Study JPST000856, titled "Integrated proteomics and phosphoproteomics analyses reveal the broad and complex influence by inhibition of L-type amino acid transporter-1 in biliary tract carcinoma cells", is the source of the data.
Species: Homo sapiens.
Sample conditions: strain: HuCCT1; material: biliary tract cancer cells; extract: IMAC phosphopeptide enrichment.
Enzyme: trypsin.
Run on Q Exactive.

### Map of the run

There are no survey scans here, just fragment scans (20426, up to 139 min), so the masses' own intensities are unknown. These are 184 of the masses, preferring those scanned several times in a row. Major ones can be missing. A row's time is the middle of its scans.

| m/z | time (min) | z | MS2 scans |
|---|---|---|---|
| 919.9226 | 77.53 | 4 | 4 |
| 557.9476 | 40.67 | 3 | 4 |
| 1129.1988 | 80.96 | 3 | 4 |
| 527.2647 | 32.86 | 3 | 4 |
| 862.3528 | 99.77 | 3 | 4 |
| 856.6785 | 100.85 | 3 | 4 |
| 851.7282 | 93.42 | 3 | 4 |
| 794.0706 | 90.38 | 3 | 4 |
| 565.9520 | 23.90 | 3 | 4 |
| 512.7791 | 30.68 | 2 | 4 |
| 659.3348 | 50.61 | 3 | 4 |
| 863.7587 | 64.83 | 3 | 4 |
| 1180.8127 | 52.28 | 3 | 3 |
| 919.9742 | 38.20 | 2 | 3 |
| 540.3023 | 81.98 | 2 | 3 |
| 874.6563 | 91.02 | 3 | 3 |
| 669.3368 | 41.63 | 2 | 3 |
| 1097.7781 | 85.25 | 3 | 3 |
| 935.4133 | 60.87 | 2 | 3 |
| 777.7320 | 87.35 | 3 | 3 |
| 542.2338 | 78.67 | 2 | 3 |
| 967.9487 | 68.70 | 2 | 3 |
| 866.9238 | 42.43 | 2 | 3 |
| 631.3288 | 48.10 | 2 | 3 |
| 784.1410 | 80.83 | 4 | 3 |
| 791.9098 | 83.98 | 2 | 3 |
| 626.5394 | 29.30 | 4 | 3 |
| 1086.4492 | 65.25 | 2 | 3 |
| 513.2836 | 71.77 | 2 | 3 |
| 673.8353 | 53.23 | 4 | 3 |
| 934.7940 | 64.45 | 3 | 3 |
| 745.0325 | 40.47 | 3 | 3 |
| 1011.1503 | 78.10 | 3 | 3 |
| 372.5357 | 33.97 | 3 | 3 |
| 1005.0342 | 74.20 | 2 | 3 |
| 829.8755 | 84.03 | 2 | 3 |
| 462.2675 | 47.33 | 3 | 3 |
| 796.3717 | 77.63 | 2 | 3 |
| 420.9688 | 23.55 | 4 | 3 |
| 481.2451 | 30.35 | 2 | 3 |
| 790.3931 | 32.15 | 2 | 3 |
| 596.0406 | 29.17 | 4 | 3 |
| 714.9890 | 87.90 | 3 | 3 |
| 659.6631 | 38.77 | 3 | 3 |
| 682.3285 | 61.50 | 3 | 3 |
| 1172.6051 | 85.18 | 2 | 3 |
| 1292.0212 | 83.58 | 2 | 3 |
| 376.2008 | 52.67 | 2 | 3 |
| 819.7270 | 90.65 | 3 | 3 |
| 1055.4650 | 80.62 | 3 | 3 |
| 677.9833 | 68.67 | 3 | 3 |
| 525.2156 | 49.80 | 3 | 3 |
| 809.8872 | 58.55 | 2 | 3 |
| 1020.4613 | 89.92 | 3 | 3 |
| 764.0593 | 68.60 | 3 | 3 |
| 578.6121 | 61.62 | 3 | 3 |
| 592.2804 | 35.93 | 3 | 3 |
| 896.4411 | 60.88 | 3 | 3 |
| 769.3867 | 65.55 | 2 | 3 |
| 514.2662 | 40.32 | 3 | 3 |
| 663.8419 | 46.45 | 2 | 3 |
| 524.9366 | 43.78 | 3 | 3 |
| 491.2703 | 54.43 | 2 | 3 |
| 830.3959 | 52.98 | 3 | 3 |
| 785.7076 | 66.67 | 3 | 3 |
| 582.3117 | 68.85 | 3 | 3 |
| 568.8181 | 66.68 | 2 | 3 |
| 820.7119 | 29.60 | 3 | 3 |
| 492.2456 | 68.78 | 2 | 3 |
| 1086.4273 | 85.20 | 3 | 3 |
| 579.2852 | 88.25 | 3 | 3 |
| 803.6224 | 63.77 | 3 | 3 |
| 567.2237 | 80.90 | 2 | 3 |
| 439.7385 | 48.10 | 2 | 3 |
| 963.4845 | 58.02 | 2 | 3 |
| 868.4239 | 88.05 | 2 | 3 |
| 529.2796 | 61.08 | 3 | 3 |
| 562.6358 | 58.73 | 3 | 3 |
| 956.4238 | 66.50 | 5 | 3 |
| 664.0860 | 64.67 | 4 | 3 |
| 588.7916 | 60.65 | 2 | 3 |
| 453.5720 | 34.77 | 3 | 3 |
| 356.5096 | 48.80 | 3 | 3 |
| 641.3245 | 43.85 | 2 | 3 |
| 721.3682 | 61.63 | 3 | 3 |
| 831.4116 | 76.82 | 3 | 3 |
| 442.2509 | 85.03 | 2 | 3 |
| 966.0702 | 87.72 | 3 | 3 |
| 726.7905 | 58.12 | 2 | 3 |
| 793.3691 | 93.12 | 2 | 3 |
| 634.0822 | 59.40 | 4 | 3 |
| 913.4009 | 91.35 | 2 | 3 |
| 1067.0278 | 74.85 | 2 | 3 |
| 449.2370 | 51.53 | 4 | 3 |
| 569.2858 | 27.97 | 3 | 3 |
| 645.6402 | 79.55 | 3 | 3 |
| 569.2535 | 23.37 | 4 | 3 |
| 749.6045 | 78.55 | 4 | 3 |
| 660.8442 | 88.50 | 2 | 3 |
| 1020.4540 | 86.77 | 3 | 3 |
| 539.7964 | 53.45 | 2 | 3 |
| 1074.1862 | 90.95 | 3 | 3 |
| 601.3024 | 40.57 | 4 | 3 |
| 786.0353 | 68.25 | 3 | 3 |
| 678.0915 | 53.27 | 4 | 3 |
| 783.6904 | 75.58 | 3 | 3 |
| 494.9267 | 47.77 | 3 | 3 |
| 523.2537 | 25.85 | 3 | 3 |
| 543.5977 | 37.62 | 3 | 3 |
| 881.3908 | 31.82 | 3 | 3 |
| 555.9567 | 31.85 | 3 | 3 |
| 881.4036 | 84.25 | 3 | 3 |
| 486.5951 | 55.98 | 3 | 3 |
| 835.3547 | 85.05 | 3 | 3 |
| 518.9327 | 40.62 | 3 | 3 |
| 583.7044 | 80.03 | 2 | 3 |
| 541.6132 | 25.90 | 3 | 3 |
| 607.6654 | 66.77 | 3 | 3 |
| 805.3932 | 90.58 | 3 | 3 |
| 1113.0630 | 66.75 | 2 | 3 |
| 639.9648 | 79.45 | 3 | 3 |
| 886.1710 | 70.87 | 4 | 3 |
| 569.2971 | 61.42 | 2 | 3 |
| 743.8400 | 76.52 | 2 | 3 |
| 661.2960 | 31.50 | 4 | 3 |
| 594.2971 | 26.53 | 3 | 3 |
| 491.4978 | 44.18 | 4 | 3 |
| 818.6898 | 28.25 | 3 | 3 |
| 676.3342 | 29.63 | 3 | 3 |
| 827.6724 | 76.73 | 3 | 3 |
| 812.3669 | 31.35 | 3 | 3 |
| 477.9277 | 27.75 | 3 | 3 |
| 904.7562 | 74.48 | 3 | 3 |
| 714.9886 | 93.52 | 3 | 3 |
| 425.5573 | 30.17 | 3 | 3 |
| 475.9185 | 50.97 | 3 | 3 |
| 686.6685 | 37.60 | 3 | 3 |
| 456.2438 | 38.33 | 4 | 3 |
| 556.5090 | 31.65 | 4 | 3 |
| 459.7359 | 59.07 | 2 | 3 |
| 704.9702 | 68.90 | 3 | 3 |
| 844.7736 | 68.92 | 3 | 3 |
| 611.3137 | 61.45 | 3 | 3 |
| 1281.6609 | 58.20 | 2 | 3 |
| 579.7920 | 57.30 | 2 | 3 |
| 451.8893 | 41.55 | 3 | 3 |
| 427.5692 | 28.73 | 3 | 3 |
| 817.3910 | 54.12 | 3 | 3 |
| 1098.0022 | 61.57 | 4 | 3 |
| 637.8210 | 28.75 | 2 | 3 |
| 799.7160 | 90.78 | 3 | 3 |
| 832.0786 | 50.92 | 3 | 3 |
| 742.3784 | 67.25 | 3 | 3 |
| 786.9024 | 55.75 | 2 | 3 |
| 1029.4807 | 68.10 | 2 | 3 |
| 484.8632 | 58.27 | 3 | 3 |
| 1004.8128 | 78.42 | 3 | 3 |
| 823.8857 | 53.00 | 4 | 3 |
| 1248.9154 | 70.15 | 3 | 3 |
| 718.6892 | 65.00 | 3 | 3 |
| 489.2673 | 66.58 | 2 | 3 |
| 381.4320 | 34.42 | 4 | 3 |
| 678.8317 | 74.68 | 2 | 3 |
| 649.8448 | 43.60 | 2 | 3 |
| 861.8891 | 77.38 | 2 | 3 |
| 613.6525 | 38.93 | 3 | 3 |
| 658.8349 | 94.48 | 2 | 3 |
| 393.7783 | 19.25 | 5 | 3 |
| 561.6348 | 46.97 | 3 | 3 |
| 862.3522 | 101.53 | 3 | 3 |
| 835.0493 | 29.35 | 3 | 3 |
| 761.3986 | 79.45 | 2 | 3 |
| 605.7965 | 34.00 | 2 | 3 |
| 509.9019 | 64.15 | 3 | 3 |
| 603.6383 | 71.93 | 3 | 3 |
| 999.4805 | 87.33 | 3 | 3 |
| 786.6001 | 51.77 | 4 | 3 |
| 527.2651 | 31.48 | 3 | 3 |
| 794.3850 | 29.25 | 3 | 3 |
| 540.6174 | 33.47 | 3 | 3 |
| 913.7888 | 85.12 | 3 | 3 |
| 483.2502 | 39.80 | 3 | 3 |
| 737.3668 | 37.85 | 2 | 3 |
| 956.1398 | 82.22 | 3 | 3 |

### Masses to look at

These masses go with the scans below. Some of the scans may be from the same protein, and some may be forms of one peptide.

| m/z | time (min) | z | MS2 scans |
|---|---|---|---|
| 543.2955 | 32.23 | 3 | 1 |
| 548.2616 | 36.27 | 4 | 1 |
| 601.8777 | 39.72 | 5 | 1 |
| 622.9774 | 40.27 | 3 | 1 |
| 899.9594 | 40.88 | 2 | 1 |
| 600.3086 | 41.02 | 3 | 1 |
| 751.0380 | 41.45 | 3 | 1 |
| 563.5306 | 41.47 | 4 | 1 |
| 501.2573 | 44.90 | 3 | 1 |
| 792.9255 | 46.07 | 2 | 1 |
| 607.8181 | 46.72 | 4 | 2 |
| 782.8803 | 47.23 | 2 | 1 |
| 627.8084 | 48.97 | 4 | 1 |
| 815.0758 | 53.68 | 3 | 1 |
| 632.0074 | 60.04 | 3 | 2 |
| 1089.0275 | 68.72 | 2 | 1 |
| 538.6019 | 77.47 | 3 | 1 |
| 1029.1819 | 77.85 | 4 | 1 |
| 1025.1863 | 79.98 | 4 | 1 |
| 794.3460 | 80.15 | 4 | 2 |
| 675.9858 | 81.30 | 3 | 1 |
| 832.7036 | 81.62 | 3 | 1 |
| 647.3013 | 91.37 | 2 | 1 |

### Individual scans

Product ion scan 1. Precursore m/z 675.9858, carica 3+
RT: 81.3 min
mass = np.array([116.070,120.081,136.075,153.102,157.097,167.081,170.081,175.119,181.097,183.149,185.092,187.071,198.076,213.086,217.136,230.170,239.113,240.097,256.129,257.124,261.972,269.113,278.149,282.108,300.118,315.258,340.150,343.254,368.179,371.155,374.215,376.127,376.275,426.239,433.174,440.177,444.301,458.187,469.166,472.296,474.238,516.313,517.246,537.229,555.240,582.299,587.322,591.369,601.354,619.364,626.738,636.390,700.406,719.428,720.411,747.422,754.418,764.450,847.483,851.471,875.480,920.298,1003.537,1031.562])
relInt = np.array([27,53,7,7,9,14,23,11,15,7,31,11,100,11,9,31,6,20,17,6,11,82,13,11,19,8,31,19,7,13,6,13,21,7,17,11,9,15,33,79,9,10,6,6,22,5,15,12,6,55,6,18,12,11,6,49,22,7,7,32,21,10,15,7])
Peptide candidates:
1. (tmt)-LEFQQQLGEAPSDAS(ph)P (95%)
What each peak is:
116.070: y1 +P
343.254: b1 +(tmt)-L
472.296: b2 +E
619.364: b3 +F
747.422: b4 +Q
875.480: b5 +Q
1003.537: b6 +Q
185.092: y2-98
256.129: y3-98
371.155: y4-98
458.187: y5-98
555.240: y6-98
601.354: b3-18
315.258: a1
444.301: a2
591.369: a3
719.428: a4
847.483: a5
282.108: int(PSD-18)
300.118: int(PSD)
120.081: F immonium
230.170: cleaved tag

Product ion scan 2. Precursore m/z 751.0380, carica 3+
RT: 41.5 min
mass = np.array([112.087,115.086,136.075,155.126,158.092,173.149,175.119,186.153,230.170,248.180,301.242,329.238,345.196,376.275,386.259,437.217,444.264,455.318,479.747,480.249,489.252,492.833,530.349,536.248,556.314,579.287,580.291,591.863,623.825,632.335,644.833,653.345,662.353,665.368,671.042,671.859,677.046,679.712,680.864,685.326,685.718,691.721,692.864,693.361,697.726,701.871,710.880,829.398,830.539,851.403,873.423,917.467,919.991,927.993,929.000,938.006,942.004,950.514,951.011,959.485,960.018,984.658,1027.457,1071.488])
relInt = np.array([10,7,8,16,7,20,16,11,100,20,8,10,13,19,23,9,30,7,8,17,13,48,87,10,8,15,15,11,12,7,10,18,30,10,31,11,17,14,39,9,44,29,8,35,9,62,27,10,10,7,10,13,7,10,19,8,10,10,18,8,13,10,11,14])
Peptide candidates:
1. (tmt)-DTSRS(ph)DES(ph)PK(tmt)PGK(tmt) (30%)
2. (tmt)-DTS(ph)RSDES(ph)PK(tmt)PGK(tmt) (30%)
3. (tmt)-DT(ph)SRSDES(ph)PK(tmt)PGK(tmt) (25%)
What each peak is for the leading candidate:
376.275: y1 +K(tmt)
530.349: y3 +PG
984.658: y5 +PK(tmt)
492.833: y5^2
345.196: b1 +(tmt)-D
591.863: y7-98^2
632.335: y7-17^2
851.403: y10-17^2
873.423: b6-98
437.217: b6-98^2
112.087: R-17 immonium
230.170: cleaved tag

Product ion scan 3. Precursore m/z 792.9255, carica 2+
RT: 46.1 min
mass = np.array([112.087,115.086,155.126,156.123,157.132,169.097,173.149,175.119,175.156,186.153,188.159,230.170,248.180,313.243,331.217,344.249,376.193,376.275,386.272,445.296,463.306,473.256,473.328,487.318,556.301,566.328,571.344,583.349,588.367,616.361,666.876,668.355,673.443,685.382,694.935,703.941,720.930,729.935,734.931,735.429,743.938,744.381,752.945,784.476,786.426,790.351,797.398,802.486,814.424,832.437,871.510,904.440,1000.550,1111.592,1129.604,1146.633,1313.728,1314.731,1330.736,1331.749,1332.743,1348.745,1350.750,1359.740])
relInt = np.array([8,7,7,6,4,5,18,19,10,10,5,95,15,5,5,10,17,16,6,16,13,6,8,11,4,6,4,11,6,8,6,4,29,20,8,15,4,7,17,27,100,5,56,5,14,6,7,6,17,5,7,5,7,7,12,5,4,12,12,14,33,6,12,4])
Peptide candidates:
1. (tmt)-TRES(ph)EPLSK(tmt) (99%)
What each peak is:
376.275: y1 +K(tmt)
463.306: y2 +S
673.443: y4 +PL
802.486: y5 +E
331.217: b1 +(tmt)-T
487.318: b2 +R
616.361: b3 +E
445.296: y2-18
784.476: y5-18
871.510: y6-98
1000.550: y7-98
685.382: b4-98
814.424: b5-98
1111.592: b8-98
556.301: b8-98^2
588.367: a3
743.938: p-98^2
112.087: R-17 immonium
230.170: cleaved tag

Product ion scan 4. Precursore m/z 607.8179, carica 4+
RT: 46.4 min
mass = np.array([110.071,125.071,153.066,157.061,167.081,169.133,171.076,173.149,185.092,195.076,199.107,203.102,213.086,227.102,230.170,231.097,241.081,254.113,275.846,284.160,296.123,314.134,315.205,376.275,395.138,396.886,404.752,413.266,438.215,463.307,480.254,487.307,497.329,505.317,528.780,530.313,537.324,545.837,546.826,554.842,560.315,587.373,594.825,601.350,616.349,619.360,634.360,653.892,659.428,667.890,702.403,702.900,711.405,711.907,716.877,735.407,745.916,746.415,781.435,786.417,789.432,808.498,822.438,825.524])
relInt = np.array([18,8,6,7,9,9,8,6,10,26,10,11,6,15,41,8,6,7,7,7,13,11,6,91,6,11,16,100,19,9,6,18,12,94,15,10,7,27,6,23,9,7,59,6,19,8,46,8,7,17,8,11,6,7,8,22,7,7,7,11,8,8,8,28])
Peptide candidates:
1. (tmt)-RSRLT(ph)PVSPESSSTEEK(tmt) (95%)
What each peak is:
376.275: y1 +K(tmt)
505.317: y2 +E
634.360: y3 +E
735.407: y4 +T
822.438: y5 +S
315.205: b3^2 +(tmt)-RSR
560.315: b7^2
716.877: b10^2 +SPE
487.307: y2-18
616.349: y3-18
825.524: b5-98
413.266: b5-98^2
554.842: b8-98^2
594.825: b8-18^2
667.890: b10-98^2
711.405: b11-98^2
167.081: int(SP-18)
185.092: int(SP)
199.107: int(PE-28)
203.102: int(TE-28)
213.086: int(TE-18)
227.102: int(PE)
231.097: int(TE)
284.160: int(PVS)
296.123: int(SPE-18)
314.134: int(SPE)
230.170: cleaved tag
711.907: b11-98^2+i

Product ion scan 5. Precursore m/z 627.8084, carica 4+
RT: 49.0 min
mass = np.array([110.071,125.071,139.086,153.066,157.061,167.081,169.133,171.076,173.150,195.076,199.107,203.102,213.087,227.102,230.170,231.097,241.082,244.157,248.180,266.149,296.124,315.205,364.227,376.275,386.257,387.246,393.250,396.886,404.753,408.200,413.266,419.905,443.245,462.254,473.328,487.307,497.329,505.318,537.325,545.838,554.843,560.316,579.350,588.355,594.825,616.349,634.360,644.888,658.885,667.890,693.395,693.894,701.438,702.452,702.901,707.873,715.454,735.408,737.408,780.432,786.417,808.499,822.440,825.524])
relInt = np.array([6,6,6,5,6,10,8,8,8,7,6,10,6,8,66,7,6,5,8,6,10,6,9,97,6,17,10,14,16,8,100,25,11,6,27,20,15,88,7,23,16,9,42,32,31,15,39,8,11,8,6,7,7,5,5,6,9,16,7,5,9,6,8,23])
Relative to scan 4, this peptide measures about 79.96 Da heavier. The peaks in common include that scan's b3^2, b7^2, y1, y2, y3, y4 and y5.
Peptide candidates:
1. (tmt)-RSRLT(ph)PVS(ph)PESSSTEEK(tmt) (75%)
2. (tmt)-RSRLT(ph)PVSPES(ph)SSTEEK(tmt) (10%)
3. (tmt)-RSRLT(ph)PVSPESS(ph)STEEK(tmt) (10%)
What each peak is for the leading candidate:
376.275: y1 +K(tmt)
505.318: y2 +E
634.360: y3 +E
735.408: y4 +T
822.440: y5 +S
315.205: b3^2 +(tmt)-RSR
462.254: b5^2 +LT(ph)
560.316: b7^2 +PV
487.307: y2-18
244.157: y2-18^2
616.349: y3-18
825.524: b5-98
413.266: b5-98^2
594.825: b8-98^2
707.873: b10-98^2
199.107: int(PE-28)
203.102: int(TE-28)
213.087: int(TE-18)
227.102: int(PE)
231.097: int(TE)
230.170: cleaved tag

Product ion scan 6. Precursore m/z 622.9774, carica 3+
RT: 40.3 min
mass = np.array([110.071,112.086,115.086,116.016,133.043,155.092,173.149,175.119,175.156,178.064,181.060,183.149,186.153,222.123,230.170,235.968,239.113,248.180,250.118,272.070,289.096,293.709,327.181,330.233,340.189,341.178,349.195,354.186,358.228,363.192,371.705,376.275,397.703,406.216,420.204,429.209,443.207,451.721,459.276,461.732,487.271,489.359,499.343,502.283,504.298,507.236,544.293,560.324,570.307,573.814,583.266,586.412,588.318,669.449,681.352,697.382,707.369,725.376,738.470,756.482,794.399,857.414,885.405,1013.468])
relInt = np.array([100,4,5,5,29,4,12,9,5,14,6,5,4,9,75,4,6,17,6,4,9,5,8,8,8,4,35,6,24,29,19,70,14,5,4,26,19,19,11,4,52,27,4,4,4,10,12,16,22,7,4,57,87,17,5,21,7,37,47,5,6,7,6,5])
Peptide candidates:
1. (tmt)-QETHC(cam)QST(ph)PLK(tmt) (90%)
2. (tmt)-QETHC(cam)QS(ph)TPLK(tmt) (5%)
What each peak is for the leading candidate:
376.275: y1 +K(tmt)
489.359: y2 +L
586.412: y3 +P
293.709: y3^2
358.228: b1 +(tmt)-Q
487.271: b2 +E
588.318: b3 +T
725.376: b4 +H
363.192: b4^2
885.405: b5 +C(cam)
443.207: b5^2
1013.468: b6 +Q
507.236: b6^2
669.449: y4-98
756.482: y5-98
570.307: b3-18
707.369: b4-18
354.186: b4-18^2
330.233: a1
459.276: a2
560.324: a3
697.382: a4
857.414: a5
239.113: int(TH)
289.096: int(C(cam)Q)
110.071: H immonium
133.043: C(cam) immonium
230.170: cleaved tag

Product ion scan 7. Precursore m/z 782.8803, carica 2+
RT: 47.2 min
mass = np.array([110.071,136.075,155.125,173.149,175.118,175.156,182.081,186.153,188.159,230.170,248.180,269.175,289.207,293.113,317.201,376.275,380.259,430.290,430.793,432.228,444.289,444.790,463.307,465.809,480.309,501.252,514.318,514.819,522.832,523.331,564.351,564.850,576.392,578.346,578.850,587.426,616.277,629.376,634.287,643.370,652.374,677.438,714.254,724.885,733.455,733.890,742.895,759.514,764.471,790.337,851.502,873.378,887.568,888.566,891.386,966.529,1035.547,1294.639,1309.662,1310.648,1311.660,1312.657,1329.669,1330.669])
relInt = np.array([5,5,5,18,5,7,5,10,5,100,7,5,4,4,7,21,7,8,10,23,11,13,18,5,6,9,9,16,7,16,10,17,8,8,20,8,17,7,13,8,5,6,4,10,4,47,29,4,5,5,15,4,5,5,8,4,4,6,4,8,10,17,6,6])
Peptide candidates:
1. (tmt)-SDS(ph)DSSTLSK(tmt) (99%)
What each peak is:
376.275: y1 +K(tmt)
463.307: y2 +S
576.392: y3 +L
677.438: y4 +T
764.471: y5 +S
851.502: y6 +S
966.529: y7 +D
317.201: b1 +(tmt)-S
432.228: b2 +D
714.254: b4 +S(ph)D
1035.547: y8-98
501.252: b3-98
616.277: b4-98
790.337: b6-98
891.386: b7-98
289.207: a1
733.890: p-98^2
230.170: cleaved tag

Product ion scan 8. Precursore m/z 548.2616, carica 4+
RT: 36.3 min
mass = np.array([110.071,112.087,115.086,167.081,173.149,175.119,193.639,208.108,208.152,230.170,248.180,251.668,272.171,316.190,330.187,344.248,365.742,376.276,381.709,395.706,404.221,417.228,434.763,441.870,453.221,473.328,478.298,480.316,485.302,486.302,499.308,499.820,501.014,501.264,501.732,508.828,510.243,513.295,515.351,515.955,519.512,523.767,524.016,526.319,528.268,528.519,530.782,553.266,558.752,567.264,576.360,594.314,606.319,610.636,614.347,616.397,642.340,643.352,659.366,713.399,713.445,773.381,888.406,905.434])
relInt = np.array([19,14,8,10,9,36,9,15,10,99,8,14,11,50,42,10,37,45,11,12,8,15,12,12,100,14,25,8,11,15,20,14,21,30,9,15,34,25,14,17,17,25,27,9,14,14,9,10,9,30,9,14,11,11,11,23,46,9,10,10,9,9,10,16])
Peptide candidates:
1. (tmt)-RGSEMDNNC(cam)S(ph)PTRK(tmt) (99%)
What each peak is:
376.276: y1 +K(tmt)
365.742: y4^2 +PTR
193.639: b1^2 +(tmt)-R
659.366: b4 +GSE
330.187: b4^2
395.706: b5^2 +M
905.434: b6 +D
453.221: b6^2
510.243: b7^2 +N
567.264: b8^2 +N
515.351: y2-17
616.397: y3-17
713.445: y4-17
594.314: y8-98^2
513.295: b3-17
642.340: b4-17
773.381: b5-17
888.406: b6-17
501.732: b7-17^2
558.752: b8-17^2
523.767: p-98^4
112.087: R-17 immonium
230.170: cleaved tag
524.016: p-98^4+i

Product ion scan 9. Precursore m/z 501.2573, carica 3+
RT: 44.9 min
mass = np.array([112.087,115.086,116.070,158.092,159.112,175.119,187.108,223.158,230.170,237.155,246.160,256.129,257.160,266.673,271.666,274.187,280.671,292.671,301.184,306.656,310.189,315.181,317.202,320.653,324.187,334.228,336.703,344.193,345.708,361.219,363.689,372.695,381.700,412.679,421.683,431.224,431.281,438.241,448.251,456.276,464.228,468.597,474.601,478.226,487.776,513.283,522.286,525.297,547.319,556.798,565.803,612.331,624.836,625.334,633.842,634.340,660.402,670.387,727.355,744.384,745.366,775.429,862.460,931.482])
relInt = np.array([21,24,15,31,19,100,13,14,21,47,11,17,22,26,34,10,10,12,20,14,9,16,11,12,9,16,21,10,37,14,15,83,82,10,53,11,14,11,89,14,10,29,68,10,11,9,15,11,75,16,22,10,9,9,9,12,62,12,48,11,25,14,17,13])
Peptide candidates:
1. (tmt)-SRS(ph)SDIVSSVR (95%)
2. (tmt)-SRSS(ph)DIVSSVR (5%)
What each peak is for the leading candidate:
175.119: y1 +R
274.187: y2 +V
361.219: y3 +S
448.251: y4 +S
547.319: y5 +V
660.402: y6 +I
775.429: y7 +D
862.460: y8 +S
317.202: b1 +(tmt)-S
237.155: b2^2 +R
320.653: b3^2 +S(ph)
421.683: b5^2 +SD
478.226: b6^2 +I
158.092: y1-17
257.160: y2-17
344.193: y3-17
431.224: y4-17
931.482: y9-98
456.276: b2-17
271.666: b3-98^2
315.181: b4-98^2
744.384: b5-98
372.695: b5-98^2
412.679: b5-18^2
522.286: b8-98^2
565.803: b9-98^2
468.597: p-98^3
159.112: int(VS-28)
187.108: int(VS)
112.087: R-17 immonium
230.170: cleaved tag

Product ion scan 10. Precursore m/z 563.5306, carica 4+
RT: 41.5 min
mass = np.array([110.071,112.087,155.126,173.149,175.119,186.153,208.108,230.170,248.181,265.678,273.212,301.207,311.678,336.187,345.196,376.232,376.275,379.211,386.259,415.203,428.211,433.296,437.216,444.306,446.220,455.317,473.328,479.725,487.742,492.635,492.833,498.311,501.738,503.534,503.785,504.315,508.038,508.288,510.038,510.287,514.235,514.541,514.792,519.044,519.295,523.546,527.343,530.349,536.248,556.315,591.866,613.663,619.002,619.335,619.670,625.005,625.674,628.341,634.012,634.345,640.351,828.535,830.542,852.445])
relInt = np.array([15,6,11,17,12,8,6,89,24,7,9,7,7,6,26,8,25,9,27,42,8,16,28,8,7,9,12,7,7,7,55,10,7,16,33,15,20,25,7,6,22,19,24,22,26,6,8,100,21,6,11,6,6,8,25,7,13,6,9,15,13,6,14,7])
Peptide candidates:
1. (tmt)-DTS(ph)RSDES(ph)PK(tmt)PGK(tmt) (55%)
2. (tmt)-DT(ph)SRSDES(ph)PK(tmt)PGK(tmt) (35%)
3. (tmt)-DTSRS(ph)DES(ph)PK(tmt)PGK(tmt) (10%)
What each peak is for the leading candidate:
376.275: y1 +K(tmt)
433.296: y2 +G
530.349: y3 +P
265.678: y3^2
444.306: y4^2 +K(tmt)
492.833: y5^2 +P
345.196: b1 +(tmt)-D
527.343: y6-98^2
591.866: y7-98^2
336.187: b4-98^2
437.216: b6-98^2
501.738: b7-98^2
112.087: R-17 immonium
230.170: cleaved tag

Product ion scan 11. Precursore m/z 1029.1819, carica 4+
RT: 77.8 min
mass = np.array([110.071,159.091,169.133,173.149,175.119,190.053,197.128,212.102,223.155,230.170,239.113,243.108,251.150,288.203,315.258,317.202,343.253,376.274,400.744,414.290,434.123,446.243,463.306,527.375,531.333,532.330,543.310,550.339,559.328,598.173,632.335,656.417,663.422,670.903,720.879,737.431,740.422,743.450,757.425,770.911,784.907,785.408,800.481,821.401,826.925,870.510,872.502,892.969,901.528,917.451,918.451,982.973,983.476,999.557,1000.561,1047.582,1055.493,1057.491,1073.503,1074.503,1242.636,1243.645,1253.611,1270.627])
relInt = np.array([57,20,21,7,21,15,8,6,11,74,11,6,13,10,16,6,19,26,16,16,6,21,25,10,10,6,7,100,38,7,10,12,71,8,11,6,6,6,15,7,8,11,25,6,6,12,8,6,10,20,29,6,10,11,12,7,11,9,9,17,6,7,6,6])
Peptide candidates:
1. (tmt)-IALESEGRPEEQM(ox)ES(ph)DNC(cam)S(ph)GGDDDWTHLSSK(tmt) (95%)
What each peak is:
376.274: y1 +K(tmt)
463.306: y2 +S
550.339: y3 +S
663.422: y4 +L
800.481: y5 +H
400.744: y5^2
901.528: y6 +T
343.253: b1 +(tmt)-I
414.290: b2 +A
527.375: b3 +L
656.417: b4 +E
743.450: b5 +S
543.310: b8^2 +EGR
720.879: b11^2 +PEE
784.907: b12^2 +Q
223.155: y2-18^2
532.330: y3-18
315.258: a1
239.113: int(TH)
251.150: int(HL)
110.071: H immonium
159.091: W immonium
230.170: cleaved tag
785.408: b12^2+i

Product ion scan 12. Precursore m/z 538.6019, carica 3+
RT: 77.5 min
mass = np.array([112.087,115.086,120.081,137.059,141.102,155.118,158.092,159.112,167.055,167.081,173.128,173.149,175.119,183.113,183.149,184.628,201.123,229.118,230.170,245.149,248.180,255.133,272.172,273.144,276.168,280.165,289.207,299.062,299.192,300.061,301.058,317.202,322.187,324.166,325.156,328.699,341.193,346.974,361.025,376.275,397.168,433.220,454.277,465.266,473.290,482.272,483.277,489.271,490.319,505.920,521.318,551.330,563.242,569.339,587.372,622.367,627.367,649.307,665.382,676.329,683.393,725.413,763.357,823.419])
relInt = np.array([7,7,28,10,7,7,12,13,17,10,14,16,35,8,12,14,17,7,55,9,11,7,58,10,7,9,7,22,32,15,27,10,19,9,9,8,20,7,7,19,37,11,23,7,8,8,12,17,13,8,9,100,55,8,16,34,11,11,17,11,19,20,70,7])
Peptide candidates:
1. (tmt)-S(ph)PSLSLAPLS(ph)PR (95%)
What each peak is:
175.119: y1 +R
272.172: y2 +P
649.307: y5 +PLS(ph)
325.156: y5^2
397.168: b1 +(tmt)-S(ph)
158.092: y1-17
341.193: y3-98
454.277: y4-98
551.330: y5-98
276.168: y5-98^2
622.367: y6-98
483.277: b3-98
563.242: b3-18
676.329: b4-18
683.393: b5-98
763.357: b5-18
173.128: int(SL-28)
183.113: int(SL-18)
201.123: int(SL)
112.087: R-17 immonium
230.170: cleaved tag

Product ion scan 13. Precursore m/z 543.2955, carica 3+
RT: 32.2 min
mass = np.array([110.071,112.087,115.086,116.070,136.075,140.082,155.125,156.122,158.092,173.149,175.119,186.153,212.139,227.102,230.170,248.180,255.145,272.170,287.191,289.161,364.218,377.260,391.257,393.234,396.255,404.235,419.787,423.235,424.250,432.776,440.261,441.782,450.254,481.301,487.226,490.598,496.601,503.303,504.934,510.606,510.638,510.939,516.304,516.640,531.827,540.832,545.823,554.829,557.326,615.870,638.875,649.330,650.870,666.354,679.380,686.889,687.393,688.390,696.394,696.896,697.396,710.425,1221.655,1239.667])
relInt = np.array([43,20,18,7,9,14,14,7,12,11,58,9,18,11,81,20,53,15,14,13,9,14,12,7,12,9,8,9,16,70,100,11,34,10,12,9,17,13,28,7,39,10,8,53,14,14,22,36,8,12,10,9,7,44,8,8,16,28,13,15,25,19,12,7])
Peptide candidates:
1. (tmt)-GHK(tmt)T(ph)PEPAPR (99%)
What each peak is:
175.119: y1 +R
272.170: y2 +P
440.261: y4 +PA
666.354: y6 +PE
287.191: b1 +(tmt)-G
424.250: b2 +H
391.257: b3^2 +K(tmt)
158.092: y1-17
255.145: y2-17
423.235: y4-17
649.330: y6-17
432.776: b4-98^2
481.301: b5-98^2
545.823: b6-98^2
396.255: a2
510.638: p-98^3
227.102: int(PE)
110.071: H immonium
112.087: R-17 immonium
230.170: cleaved tag

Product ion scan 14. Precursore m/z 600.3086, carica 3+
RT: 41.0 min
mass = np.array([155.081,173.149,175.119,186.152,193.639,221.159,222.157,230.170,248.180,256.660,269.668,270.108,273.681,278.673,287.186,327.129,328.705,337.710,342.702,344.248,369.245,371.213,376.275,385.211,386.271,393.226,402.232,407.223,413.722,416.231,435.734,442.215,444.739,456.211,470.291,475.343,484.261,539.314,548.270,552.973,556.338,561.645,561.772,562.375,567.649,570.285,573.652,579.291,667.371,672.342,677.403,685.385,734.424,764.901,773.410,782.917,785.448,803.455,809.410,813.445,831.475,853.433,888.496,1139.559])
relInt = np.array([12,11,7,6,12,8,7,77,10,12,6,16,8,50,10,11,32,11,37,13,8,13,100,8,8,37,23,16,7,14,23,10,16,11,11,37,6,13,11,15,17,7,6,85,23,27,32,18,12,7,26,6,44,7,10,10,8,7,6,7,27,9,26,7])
Peptide candidates:
1. (tmt)-RTS(ph)QEGPGDSVK(tmt) (98%)
What each peak is:
376.275: y1 +K(tmt)
475.343: y2 +V
562.375: y3 +S
677.403: y4 +D
734.424: y5 +G
831.475: y6 +P
888.496: y7 +G
386.271: b1 +(tmt)-R
193.639: b1^2
456.211: b5^2
470.291: b2-17
556.338: b3-98
278.673: b3-98^2
342.702: b4-98^2
813.445: b5-98
407.223: b5-98^2
435.734: b6-98^2
484.261: b7-98^2
1139.559: b9-98
570.285: b9-98^2
567.649: p-98^3
155.081: int(GP)
270.108: int(PGD)
327.129: int(GPGD)
230.170: cleaved tag

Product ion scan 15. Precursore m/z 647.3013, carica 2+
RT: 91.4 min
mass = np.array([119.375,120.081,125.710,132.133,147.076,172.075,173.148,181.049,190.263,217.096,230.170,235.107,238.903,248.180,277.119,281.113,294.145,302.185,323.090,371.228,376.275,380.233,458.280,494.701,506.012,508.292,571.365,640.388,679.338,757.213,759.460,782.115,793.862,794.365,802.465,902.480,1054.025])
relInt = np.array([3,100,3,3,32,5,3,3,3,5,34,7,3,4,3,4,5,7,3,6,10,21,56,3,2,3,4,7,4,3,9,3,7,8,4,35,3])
Peptide candidates: no confident match

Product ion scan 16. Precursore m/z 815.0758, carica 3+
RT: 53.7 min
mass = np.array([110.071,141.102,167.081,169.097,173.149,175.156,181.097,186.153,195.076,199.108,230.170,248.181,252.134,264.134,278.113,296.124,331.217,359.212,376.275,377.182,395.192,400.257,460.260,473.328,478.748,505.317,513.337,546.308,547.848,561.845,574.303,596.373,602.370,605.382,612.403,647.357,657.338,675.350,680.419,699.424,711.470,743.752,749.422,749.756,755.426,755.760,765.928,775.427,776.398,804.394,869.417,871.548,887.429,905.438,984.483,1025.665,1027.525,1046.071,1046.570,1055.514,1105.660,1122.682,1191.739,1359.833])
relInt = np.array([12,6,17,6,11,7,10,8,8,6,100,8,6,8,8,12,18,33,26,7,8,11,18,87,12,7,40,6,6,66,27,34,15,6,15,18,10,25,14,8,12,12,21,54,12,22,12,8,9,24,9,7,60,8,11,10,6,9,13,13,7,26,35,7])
Peptide candidates:
1. (tmt)-ETNTET(ph)PAPS(ph)PTVVRPK(tmt) picked at isotope +1 (90%)
What each peak is:
376.275: y1 +K(tmt)
473.328: y2 +P
1025.665: y7
513.337: y7^2
359.212: b1 +(tmt)-E
460.260: b2 +T
574.303: b3 +N
675.350: b4 +T
804.394: b5 +E
612.403: y3-17
711.470: y4-17
547.848: y8-98^2
1191.739: y9-98
596.373: y9-98^2
1359.833: y11-98
680.419: y11-98^2
657.338: b4-18
887.429: b6-98
984.483: b7-98
1055.514: b8-98
331.217: a1
546.308: a3
647.357: a4
776.398: a5
141.102: int(PA-28)
169.097: int(PA)
181.097: int(PT-18)
199.108: int(PT)
230.170: cleaved tag

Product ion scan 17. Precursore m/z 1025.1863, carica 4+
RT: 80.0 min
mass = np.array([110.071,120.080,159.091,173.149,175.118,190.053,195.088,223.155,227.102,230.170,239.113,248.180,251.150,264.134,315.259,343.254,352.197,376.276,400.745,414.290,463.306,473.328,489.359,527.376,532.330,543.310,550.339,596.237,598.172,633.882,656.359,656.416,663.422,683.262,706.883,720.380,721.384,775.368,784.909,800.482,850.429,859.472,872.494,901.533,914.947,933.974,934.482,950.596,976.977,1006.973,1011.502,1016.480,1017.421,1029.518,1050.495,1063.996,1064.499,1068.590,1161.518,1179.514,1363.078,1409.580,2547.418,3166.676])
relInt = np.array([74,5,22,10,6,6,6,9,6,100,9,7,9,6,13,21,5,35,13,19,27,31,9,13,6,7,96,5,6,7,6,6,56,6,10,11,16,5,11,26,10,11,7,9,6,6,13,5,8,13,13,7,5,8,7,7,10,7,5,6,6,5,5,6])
Relative to scan 11, this peptide measures about 15.98 Da lighter. Shared peaks include that scan's b12^2, y1, y2, y3, y4, y5, y5^2 and y6.
Peptide candidates:
1. (tmt)-IALESEGRPEEQMES(ph)DNC(cam)S(ph)GGDDDWTHLSSK(tmt) (98%)
What each peak is:
376.276: y1 +K(tmt)
463.306: y2 +S
550.339: y3 +S
663.422: y4 +L
800.482: y5 +H
400.745: y5^2
901.533: y6 +T
343.254: b1 +(tmt)-I
414.290: b2 +A
527.376: b3 +L
656.416: b4 +E
872.494: b6 +SE
543.310: b8^2 +GR
656.359: b10^2 +PE
784.909: b12^2 +EQ
850.429: b13^2 +M
914.947: b14^2 +E
223.155: y2-18^2
532.330: y3-18
1068.590: b8-17
1006.973: b16-98^2
1063.996: b17-98^2
315.259: a1
227.102: int(PE)
239.113: int(TH)
251.150: int(HL)
352.197: int(THL)
110.071: H immonium
159.091: W immonium
230.170: cleaved tag
1064.499: b17-98^2+i

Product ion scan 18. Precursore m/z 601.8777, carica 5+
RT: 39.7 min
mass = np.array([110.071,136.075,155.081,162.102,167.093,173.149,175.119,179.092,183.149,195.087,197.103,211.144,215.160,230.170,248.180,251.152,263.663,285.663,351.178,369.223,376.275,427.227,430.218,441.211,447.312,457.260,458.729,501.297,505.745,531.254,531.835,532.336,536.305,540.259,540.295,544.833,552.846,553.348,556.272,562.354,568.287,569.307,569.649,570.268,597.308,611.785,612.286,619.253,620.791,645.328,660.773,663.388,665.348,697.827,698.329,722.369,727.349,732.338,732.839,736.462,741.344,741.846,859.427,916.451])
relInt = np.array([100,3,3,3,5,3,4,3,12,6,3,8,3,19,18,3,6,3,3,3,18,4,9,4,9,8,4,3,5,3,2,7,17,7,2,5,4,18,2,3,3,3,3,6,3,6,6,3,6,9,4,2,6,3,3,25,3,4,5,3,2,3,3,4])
Peptide candidates:
1. (tmt)-RDS(ph)SSHEETPGSHPLYGHGEC(cam)K(tmt) (60%)
2. (tmt)-RDSSS(ph)HEETPGSHPLYGHGEC(cam)K(tmt) (20%)
3. (tmt)-RDSS(ph)SHEETPGSHPLYGHGEC(cam)K(tmt) (15%)
What each peak is for the leading candidate:
376.275: y1 +K(tmt)
536.305: y2 +C(cam)
665.348: y3 +E
722.369: y4 +G
859.427: y5 +H
430.218: y5^2
916.451: y6 +G
458.729: y6^2
540.259: y7^2 +Y
645.328: y9^2 +PL
501.297: b2 +(tmt)-RD
251.152: b2^2
619.253: b8^2
531.254: y7-18^2
285.663: b3-98^2
505.745: b7-98^2
570.268: b8-98^2
620.791: b9-98^2
660.773: b9-18^2
697.827: b11-98^2
741.344: b12-98^2
155.081: int(PG)
167.093: int(GH-28)
183.149: int(PL-28)
195.087: int(GH)
211.144: int(PL)
568.287: int(PLYGH)
110.071: H immonium
136.075: Y immonium
230.170: cleaved tag
698.329: b11-98^2+i
741.846: b12-98^2+i

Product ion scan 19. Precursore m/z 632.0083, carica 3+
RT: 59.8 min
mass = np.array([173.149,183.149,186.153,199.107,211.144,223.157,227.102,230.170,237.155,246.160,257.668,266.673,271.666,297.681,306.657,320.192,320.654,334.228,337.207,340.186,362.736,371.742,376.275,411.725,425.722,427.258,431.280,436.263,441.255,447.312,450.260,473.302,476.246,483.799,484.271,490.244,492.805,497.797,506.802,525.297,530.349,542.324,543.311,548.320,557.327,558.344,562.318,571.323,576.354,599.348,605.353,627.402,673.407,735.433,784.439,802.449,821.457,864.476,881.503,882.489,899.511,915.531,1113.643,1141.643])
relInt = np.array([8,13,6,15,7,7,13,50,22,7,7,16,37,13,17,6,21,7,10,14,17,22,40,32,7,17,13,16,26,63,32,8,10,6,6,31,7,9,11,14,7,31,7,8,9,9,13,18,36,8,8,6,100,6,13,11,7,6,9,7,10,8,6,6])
Peptide candidates:
1. (tmt)-SRS(ph)PLELEPEAK(tmt) (99%)
What each peak is:
376.275: y1 +K(tmt)
447.312: y2 +A
576.354: y3 +E
673.407: y4 +P
337.207: y4^2
802.449: y5 +E
915.531: y6 +L
473.302: b2 +(tmt)-SR
237.155: b2^2
320.654: b3^2 +S(ph)
425.722: b5^2 +PL
490.244: b6^2 +E
558.344: y3-18
784.439: y5-18
542.324: b3-98
271.666: b3-98^2
320.192: b4-98^2
881.503: b6-98
441.255: b6-98^2
497.797: b7-98^2
562.318: b8-98^2
599.348: p-98^3
183.149: int(PL-28)
199.107: int(EP-28)
211.144: int(PL)
227.102: int(EP)
340.186: int(PLE)
230.170: cleaved tag

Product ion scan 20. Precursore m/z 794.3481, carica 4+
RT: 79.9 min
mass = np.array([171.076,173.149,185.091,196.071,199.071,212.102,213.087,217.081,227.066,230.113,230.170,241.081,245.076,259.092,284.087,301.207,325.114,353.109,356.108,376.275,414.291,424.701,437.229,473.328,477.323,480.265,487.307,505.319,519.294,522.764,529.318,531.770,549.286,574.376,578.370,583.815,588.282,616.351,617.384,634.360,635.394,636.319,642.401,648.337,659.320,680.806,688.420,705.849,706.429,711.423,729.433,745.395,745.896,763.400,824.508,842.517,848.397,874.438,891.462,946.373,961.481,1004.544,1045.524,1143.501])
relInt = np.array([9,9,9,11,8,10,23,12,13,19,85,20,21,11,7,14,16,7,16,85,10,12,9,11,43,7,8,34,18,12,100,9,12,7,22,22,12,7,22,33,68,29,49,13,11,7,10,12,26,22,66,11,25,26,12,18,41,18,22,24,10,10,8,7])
Peptide candidates:
1. (tmt)-ALDISLS(ph)S(ph)GEEDEGDEEDSTAGTTK(tmt) (50%)
2. (tmt)-ALDISLSS(ph)GEEDEGDEEDS(ph)TAGTTK(tmt) (15%)
3. (tmt)-ALDISLS(ph)SGEEDEGDEEDS(ph)TAGTTK(tmt) (15%)
What each peak is for the leading candidate:
376.275: y1 +K(tmt)
477.323: y2 +T
578.370: y3 +T
635.394: y4 +G
706.429: y5 +A
301.207: b1 +(tmt)-A
414.291: b2 +L
529.318: b3 +D
642.401: b4 +I
729.433: b5 +S
842.517: b6 +L
617.384: y4-18
688.420: y5-18
711.423: b5-18
824.508: b6-18
212.102: int(TAG-18)
217.081: int(ED-28)
227.066: int(ED-18)
230.113: int(TAG)
241.081: int(EE-18)
245.076: int(ED)
259.092: int(EE)
230.170: cleaved tag

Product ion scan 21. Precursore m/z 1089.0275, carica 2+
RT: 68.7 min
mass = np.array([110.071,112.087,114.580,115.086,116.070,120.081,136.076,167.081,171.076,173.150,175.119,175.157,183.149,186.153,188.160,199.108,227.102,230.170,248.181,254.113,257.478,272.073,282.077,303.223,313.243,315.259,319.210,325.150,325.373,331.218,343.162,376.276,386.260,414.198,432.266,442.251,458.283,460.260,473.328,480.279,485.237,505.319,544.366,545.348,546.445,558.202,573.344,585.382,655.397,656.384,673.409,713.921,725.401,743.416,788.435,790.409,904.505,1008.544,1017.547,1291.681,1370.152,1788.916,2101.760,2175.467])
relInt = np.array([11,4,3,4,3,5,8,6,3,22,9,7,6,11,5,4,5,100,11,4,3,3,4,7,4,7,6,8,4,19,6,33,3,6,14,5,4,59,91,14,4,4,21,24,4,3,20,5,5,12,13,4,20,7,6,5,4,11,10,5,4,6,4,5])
Peptide candidates:
1. (tmt)-TEIM(ox)SPLY(ph)QDEAPK(tmt) picked at isotope +1 (60%)
2. (tmt)-TEIM(ox)S(ph)PLYQDEAPK(tmt) picked at isotope +1 (25%)
3. (tmt)-TEIM(ox)SPLY(ph)Q(deam)DEAPK(tmt) (15%)
What each peak is for the leading candidate:
376.276: y1 +K(tmt)
473.328: y2 +P
544.366: y3 +A
673.409: y4 +E
788.435: y5 +D
331.218: b1 +(tmt)-T
460.260: b2 +E
573.344: b3 +I
1017.547: b7
655.397: y4-18
656.384: y4-17
442.251: b2-18
743.416: b5-64
303.223: a1
432.266: a2
545.348: a3
136.076: Y immonium
230.170: cleaved tag

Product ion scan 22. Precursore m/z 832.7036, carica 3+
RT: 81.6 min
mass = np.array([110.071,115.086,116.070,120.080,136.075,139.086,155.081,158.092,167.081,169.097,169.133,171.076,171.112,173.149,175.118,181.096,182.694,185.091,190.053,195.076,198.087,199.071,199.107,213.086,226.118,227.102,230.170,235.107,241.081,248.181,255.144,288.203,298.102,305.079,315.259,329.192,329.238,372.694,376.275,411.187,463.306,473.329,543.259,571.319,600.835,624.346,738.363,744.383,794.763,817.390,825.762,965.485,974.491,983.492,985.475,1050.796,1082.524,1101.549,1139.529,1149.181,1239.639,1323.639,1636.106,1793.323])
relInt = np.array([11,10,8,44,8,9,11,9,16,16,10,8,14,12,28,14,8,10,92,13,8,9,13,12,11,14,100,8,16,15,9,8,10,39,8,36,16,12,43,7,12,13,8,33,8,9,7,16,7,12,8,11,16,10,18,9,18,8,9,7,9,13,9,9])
Peptide candidates:
1. (ac)-M(ox)DFPTISRS(ph)PSGPPAMDLEGPR (65%)
2. (ac)-M(ox)DFPTIS(ph)RSPSGPPAMDLEGPR (15%)
3. (ac)-M(ox)DFPT(ph)ISRSPSGPPAMDLEGPR (10%)
What each peak is for the leading candidate:
175.118: y1 +R
329.192: y3 +GP
571.319: y5 +LE
817.390: y7 +MD
985.475: y9 +PA
1082.524: y10 +P
1323.639: y13 +PSG
190.053: b1 +(ac)-M(ox)
305.079: b2 +D
158.092: y1-17
255.144: y2-17
241.081: b2-64
120.080: F immonium

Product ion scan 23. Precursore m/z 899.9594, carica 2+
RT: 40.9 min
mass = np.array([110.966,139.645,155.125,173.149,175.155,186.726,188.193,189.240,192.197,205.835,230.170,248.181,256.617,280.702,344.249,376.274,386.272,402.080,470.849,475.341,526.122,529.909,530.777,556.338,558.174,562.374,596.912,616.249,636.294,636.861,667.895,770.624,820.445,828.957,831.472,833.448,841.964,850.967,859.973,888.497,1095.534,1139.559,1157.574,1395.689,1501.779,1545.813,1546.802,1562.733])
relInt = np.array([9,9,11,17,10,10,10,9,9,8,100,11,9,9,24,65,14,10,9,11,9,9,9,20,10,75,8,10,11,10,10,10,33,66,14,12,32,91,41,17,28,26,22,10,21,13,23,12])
The same neutral mass as scan 14, in a different charge state and at about the same time. Shared peaks include scan 14's b1, y1, y2, y3, y6 and y7.
Peptide candidates:
1. (tmt)-RTS(ph)QEGPGDSVK(tmt) (75%)
2. (tmt)-RT(ph)SQEGPGDSVK(tmt) (20%)
What each peak is for the leading candidate:
376.274: y1 +K(tmt)
475.341: y2 +V
562.374: y3 +S
831.472: y6 +PGD
888.497: y7 +G
386.272: b1 +(tmt)-R
556.338: b3-98
1139.559: b9-98
850.967: p-98^2
230.170: cleaved tag

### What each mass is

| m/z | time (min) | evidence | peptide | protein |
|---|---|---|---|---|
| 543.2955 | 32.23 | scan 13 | (tmt)-GHK(tmt)T(ph)PEPAPR | SEPTIN9 |
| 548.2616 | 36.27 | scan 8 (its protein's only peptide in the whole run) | (tmt)-RGSEMDNNC(cam)S(ph)PTRK(tmt) | MBD4 (rests on one peptide) |
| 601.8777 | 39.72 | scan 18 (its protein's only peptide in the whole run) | (tmt)-RDS(ph)SSHEETPGSHPLYGHGEC(cam)K(tmt) (site uncertain) | FOXP4 (rests on one peptide) |
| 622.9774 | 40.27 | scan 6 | (tmt)-QETHC(cam)QST(ph)PLK(tmt) (site uncertain) | ANLN |
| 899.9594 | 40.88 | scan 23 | (tmt)-RTS(ph)QEGPGDSVK(tmt) (site uncertain) | KLC4 |
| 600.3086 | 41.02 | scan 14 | (tmt)-RTS(ph)QEGPGDSVK(tmt) | KLC4 |
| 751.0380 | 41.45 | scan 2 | (tmt)-DTSRS(ph)DES(ph)PK(tmt)PGK(tmt) (site uncertain) | ANLN |
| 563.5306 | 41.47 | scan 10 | (tmt)-DTS(ph)RSDES(ph)PK(tmt)PGK(tmt) (site uncertain) | ANLN |
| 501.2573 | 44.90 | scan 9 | (tmt)-SRS(ph)SDIVSSVR (site uncertain) | GAPVD1 |
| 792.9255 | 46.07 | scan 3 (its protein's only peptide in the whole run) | (tmt)-TRES(ph)EPLSK(tmt) | SLC16A7 (rests on one peptide) |
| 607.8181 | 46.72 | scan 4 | (tmt)-RSRLT(ph)PVSPESSSTEEK(tmt) | SQSTM1 |
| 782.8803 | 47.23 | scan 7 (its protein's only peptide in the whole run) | (tmt)-SDS(ph)DSSTLSK(tmt) | WWC1 (rests on one peptide) |
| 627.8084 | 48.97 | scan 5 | (tmt)-RSRLT(ph)PVS(ph)PESSSTEEK(tmt) (site uncertain) | SQSTM1 |
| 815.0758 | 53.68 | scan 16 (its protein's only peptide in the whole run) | (tmt)-ETNTET(ph)PAPS(ph)PTVVRPK(tmt) picked at isotope +1 | WWC1 (rests on one peptide) |
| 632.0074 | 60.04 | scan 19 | (tmt)-SRS(ph)PLELEPEAK(tmt) | DDB2 |
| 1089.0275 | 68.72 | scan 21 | (tmt)-TEIM(ox)SPLY(ph)QDEAPK(tmt) picked at isotope +1 (modification uncertain) | FTSJ3 |
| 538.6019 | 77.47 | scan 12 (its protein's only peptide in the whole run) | (tmt)-S(ph)PSLSLAPLS(ph)PR | CNKSR1 (rests on one peptide) |
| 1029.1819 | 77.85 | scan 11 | (tmt)-IALESEGRPEEQM(ox)ES(ph)DNC(cam)S(ph)GGDDDWTHLSSK(tmt) | SQSTM1 |
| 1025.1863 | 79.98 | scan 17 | (tmt)-IALESEGRPEEQMES(ph)DNC(cam)S(ph)GGDDDWTHLSSK(tmt) | SQSTM1 |
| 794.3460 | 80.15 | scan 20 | (tmt)-ALDISLS(ph)S(ph)GEEDEGDEEDSTAGTTK(tmt) (only a guess) | FTSJ3, if the peptide is right |
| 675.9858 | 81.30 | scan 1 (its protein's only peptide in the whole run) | (tmt)-LEFQQQLGEAPSDAS(ph)P | BBLN (rests on one peptide) |
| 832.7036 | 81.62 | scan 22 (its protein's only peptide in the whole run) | (ac)-M(ox)DFPTISRS(ph)PSGPPAMDLEGPR (site uncertain) | APBA3 (rests on one peptide) |
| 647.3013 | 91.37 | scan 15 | unassigned | - |

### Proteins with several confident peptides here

- Scans 2, 6 and 10: 2 peptides of Anillin (ANLN, Q9NQW6). These scans cover residues 465-475 and 635-647 of its 1124 residues.
- Scans 4, 5, 11 and 17: 2 peptides of Sequestosome-1 (SQSTM1, Q13501). These scans cover residues 265-281 and 314-344 of its 440 residues.
- Scans 7 and 16: 2 peptides of Protein KIBRA (WWC1, Q8IX03). These scans cover residues 890-906 and 945-954 of its 1113 residues.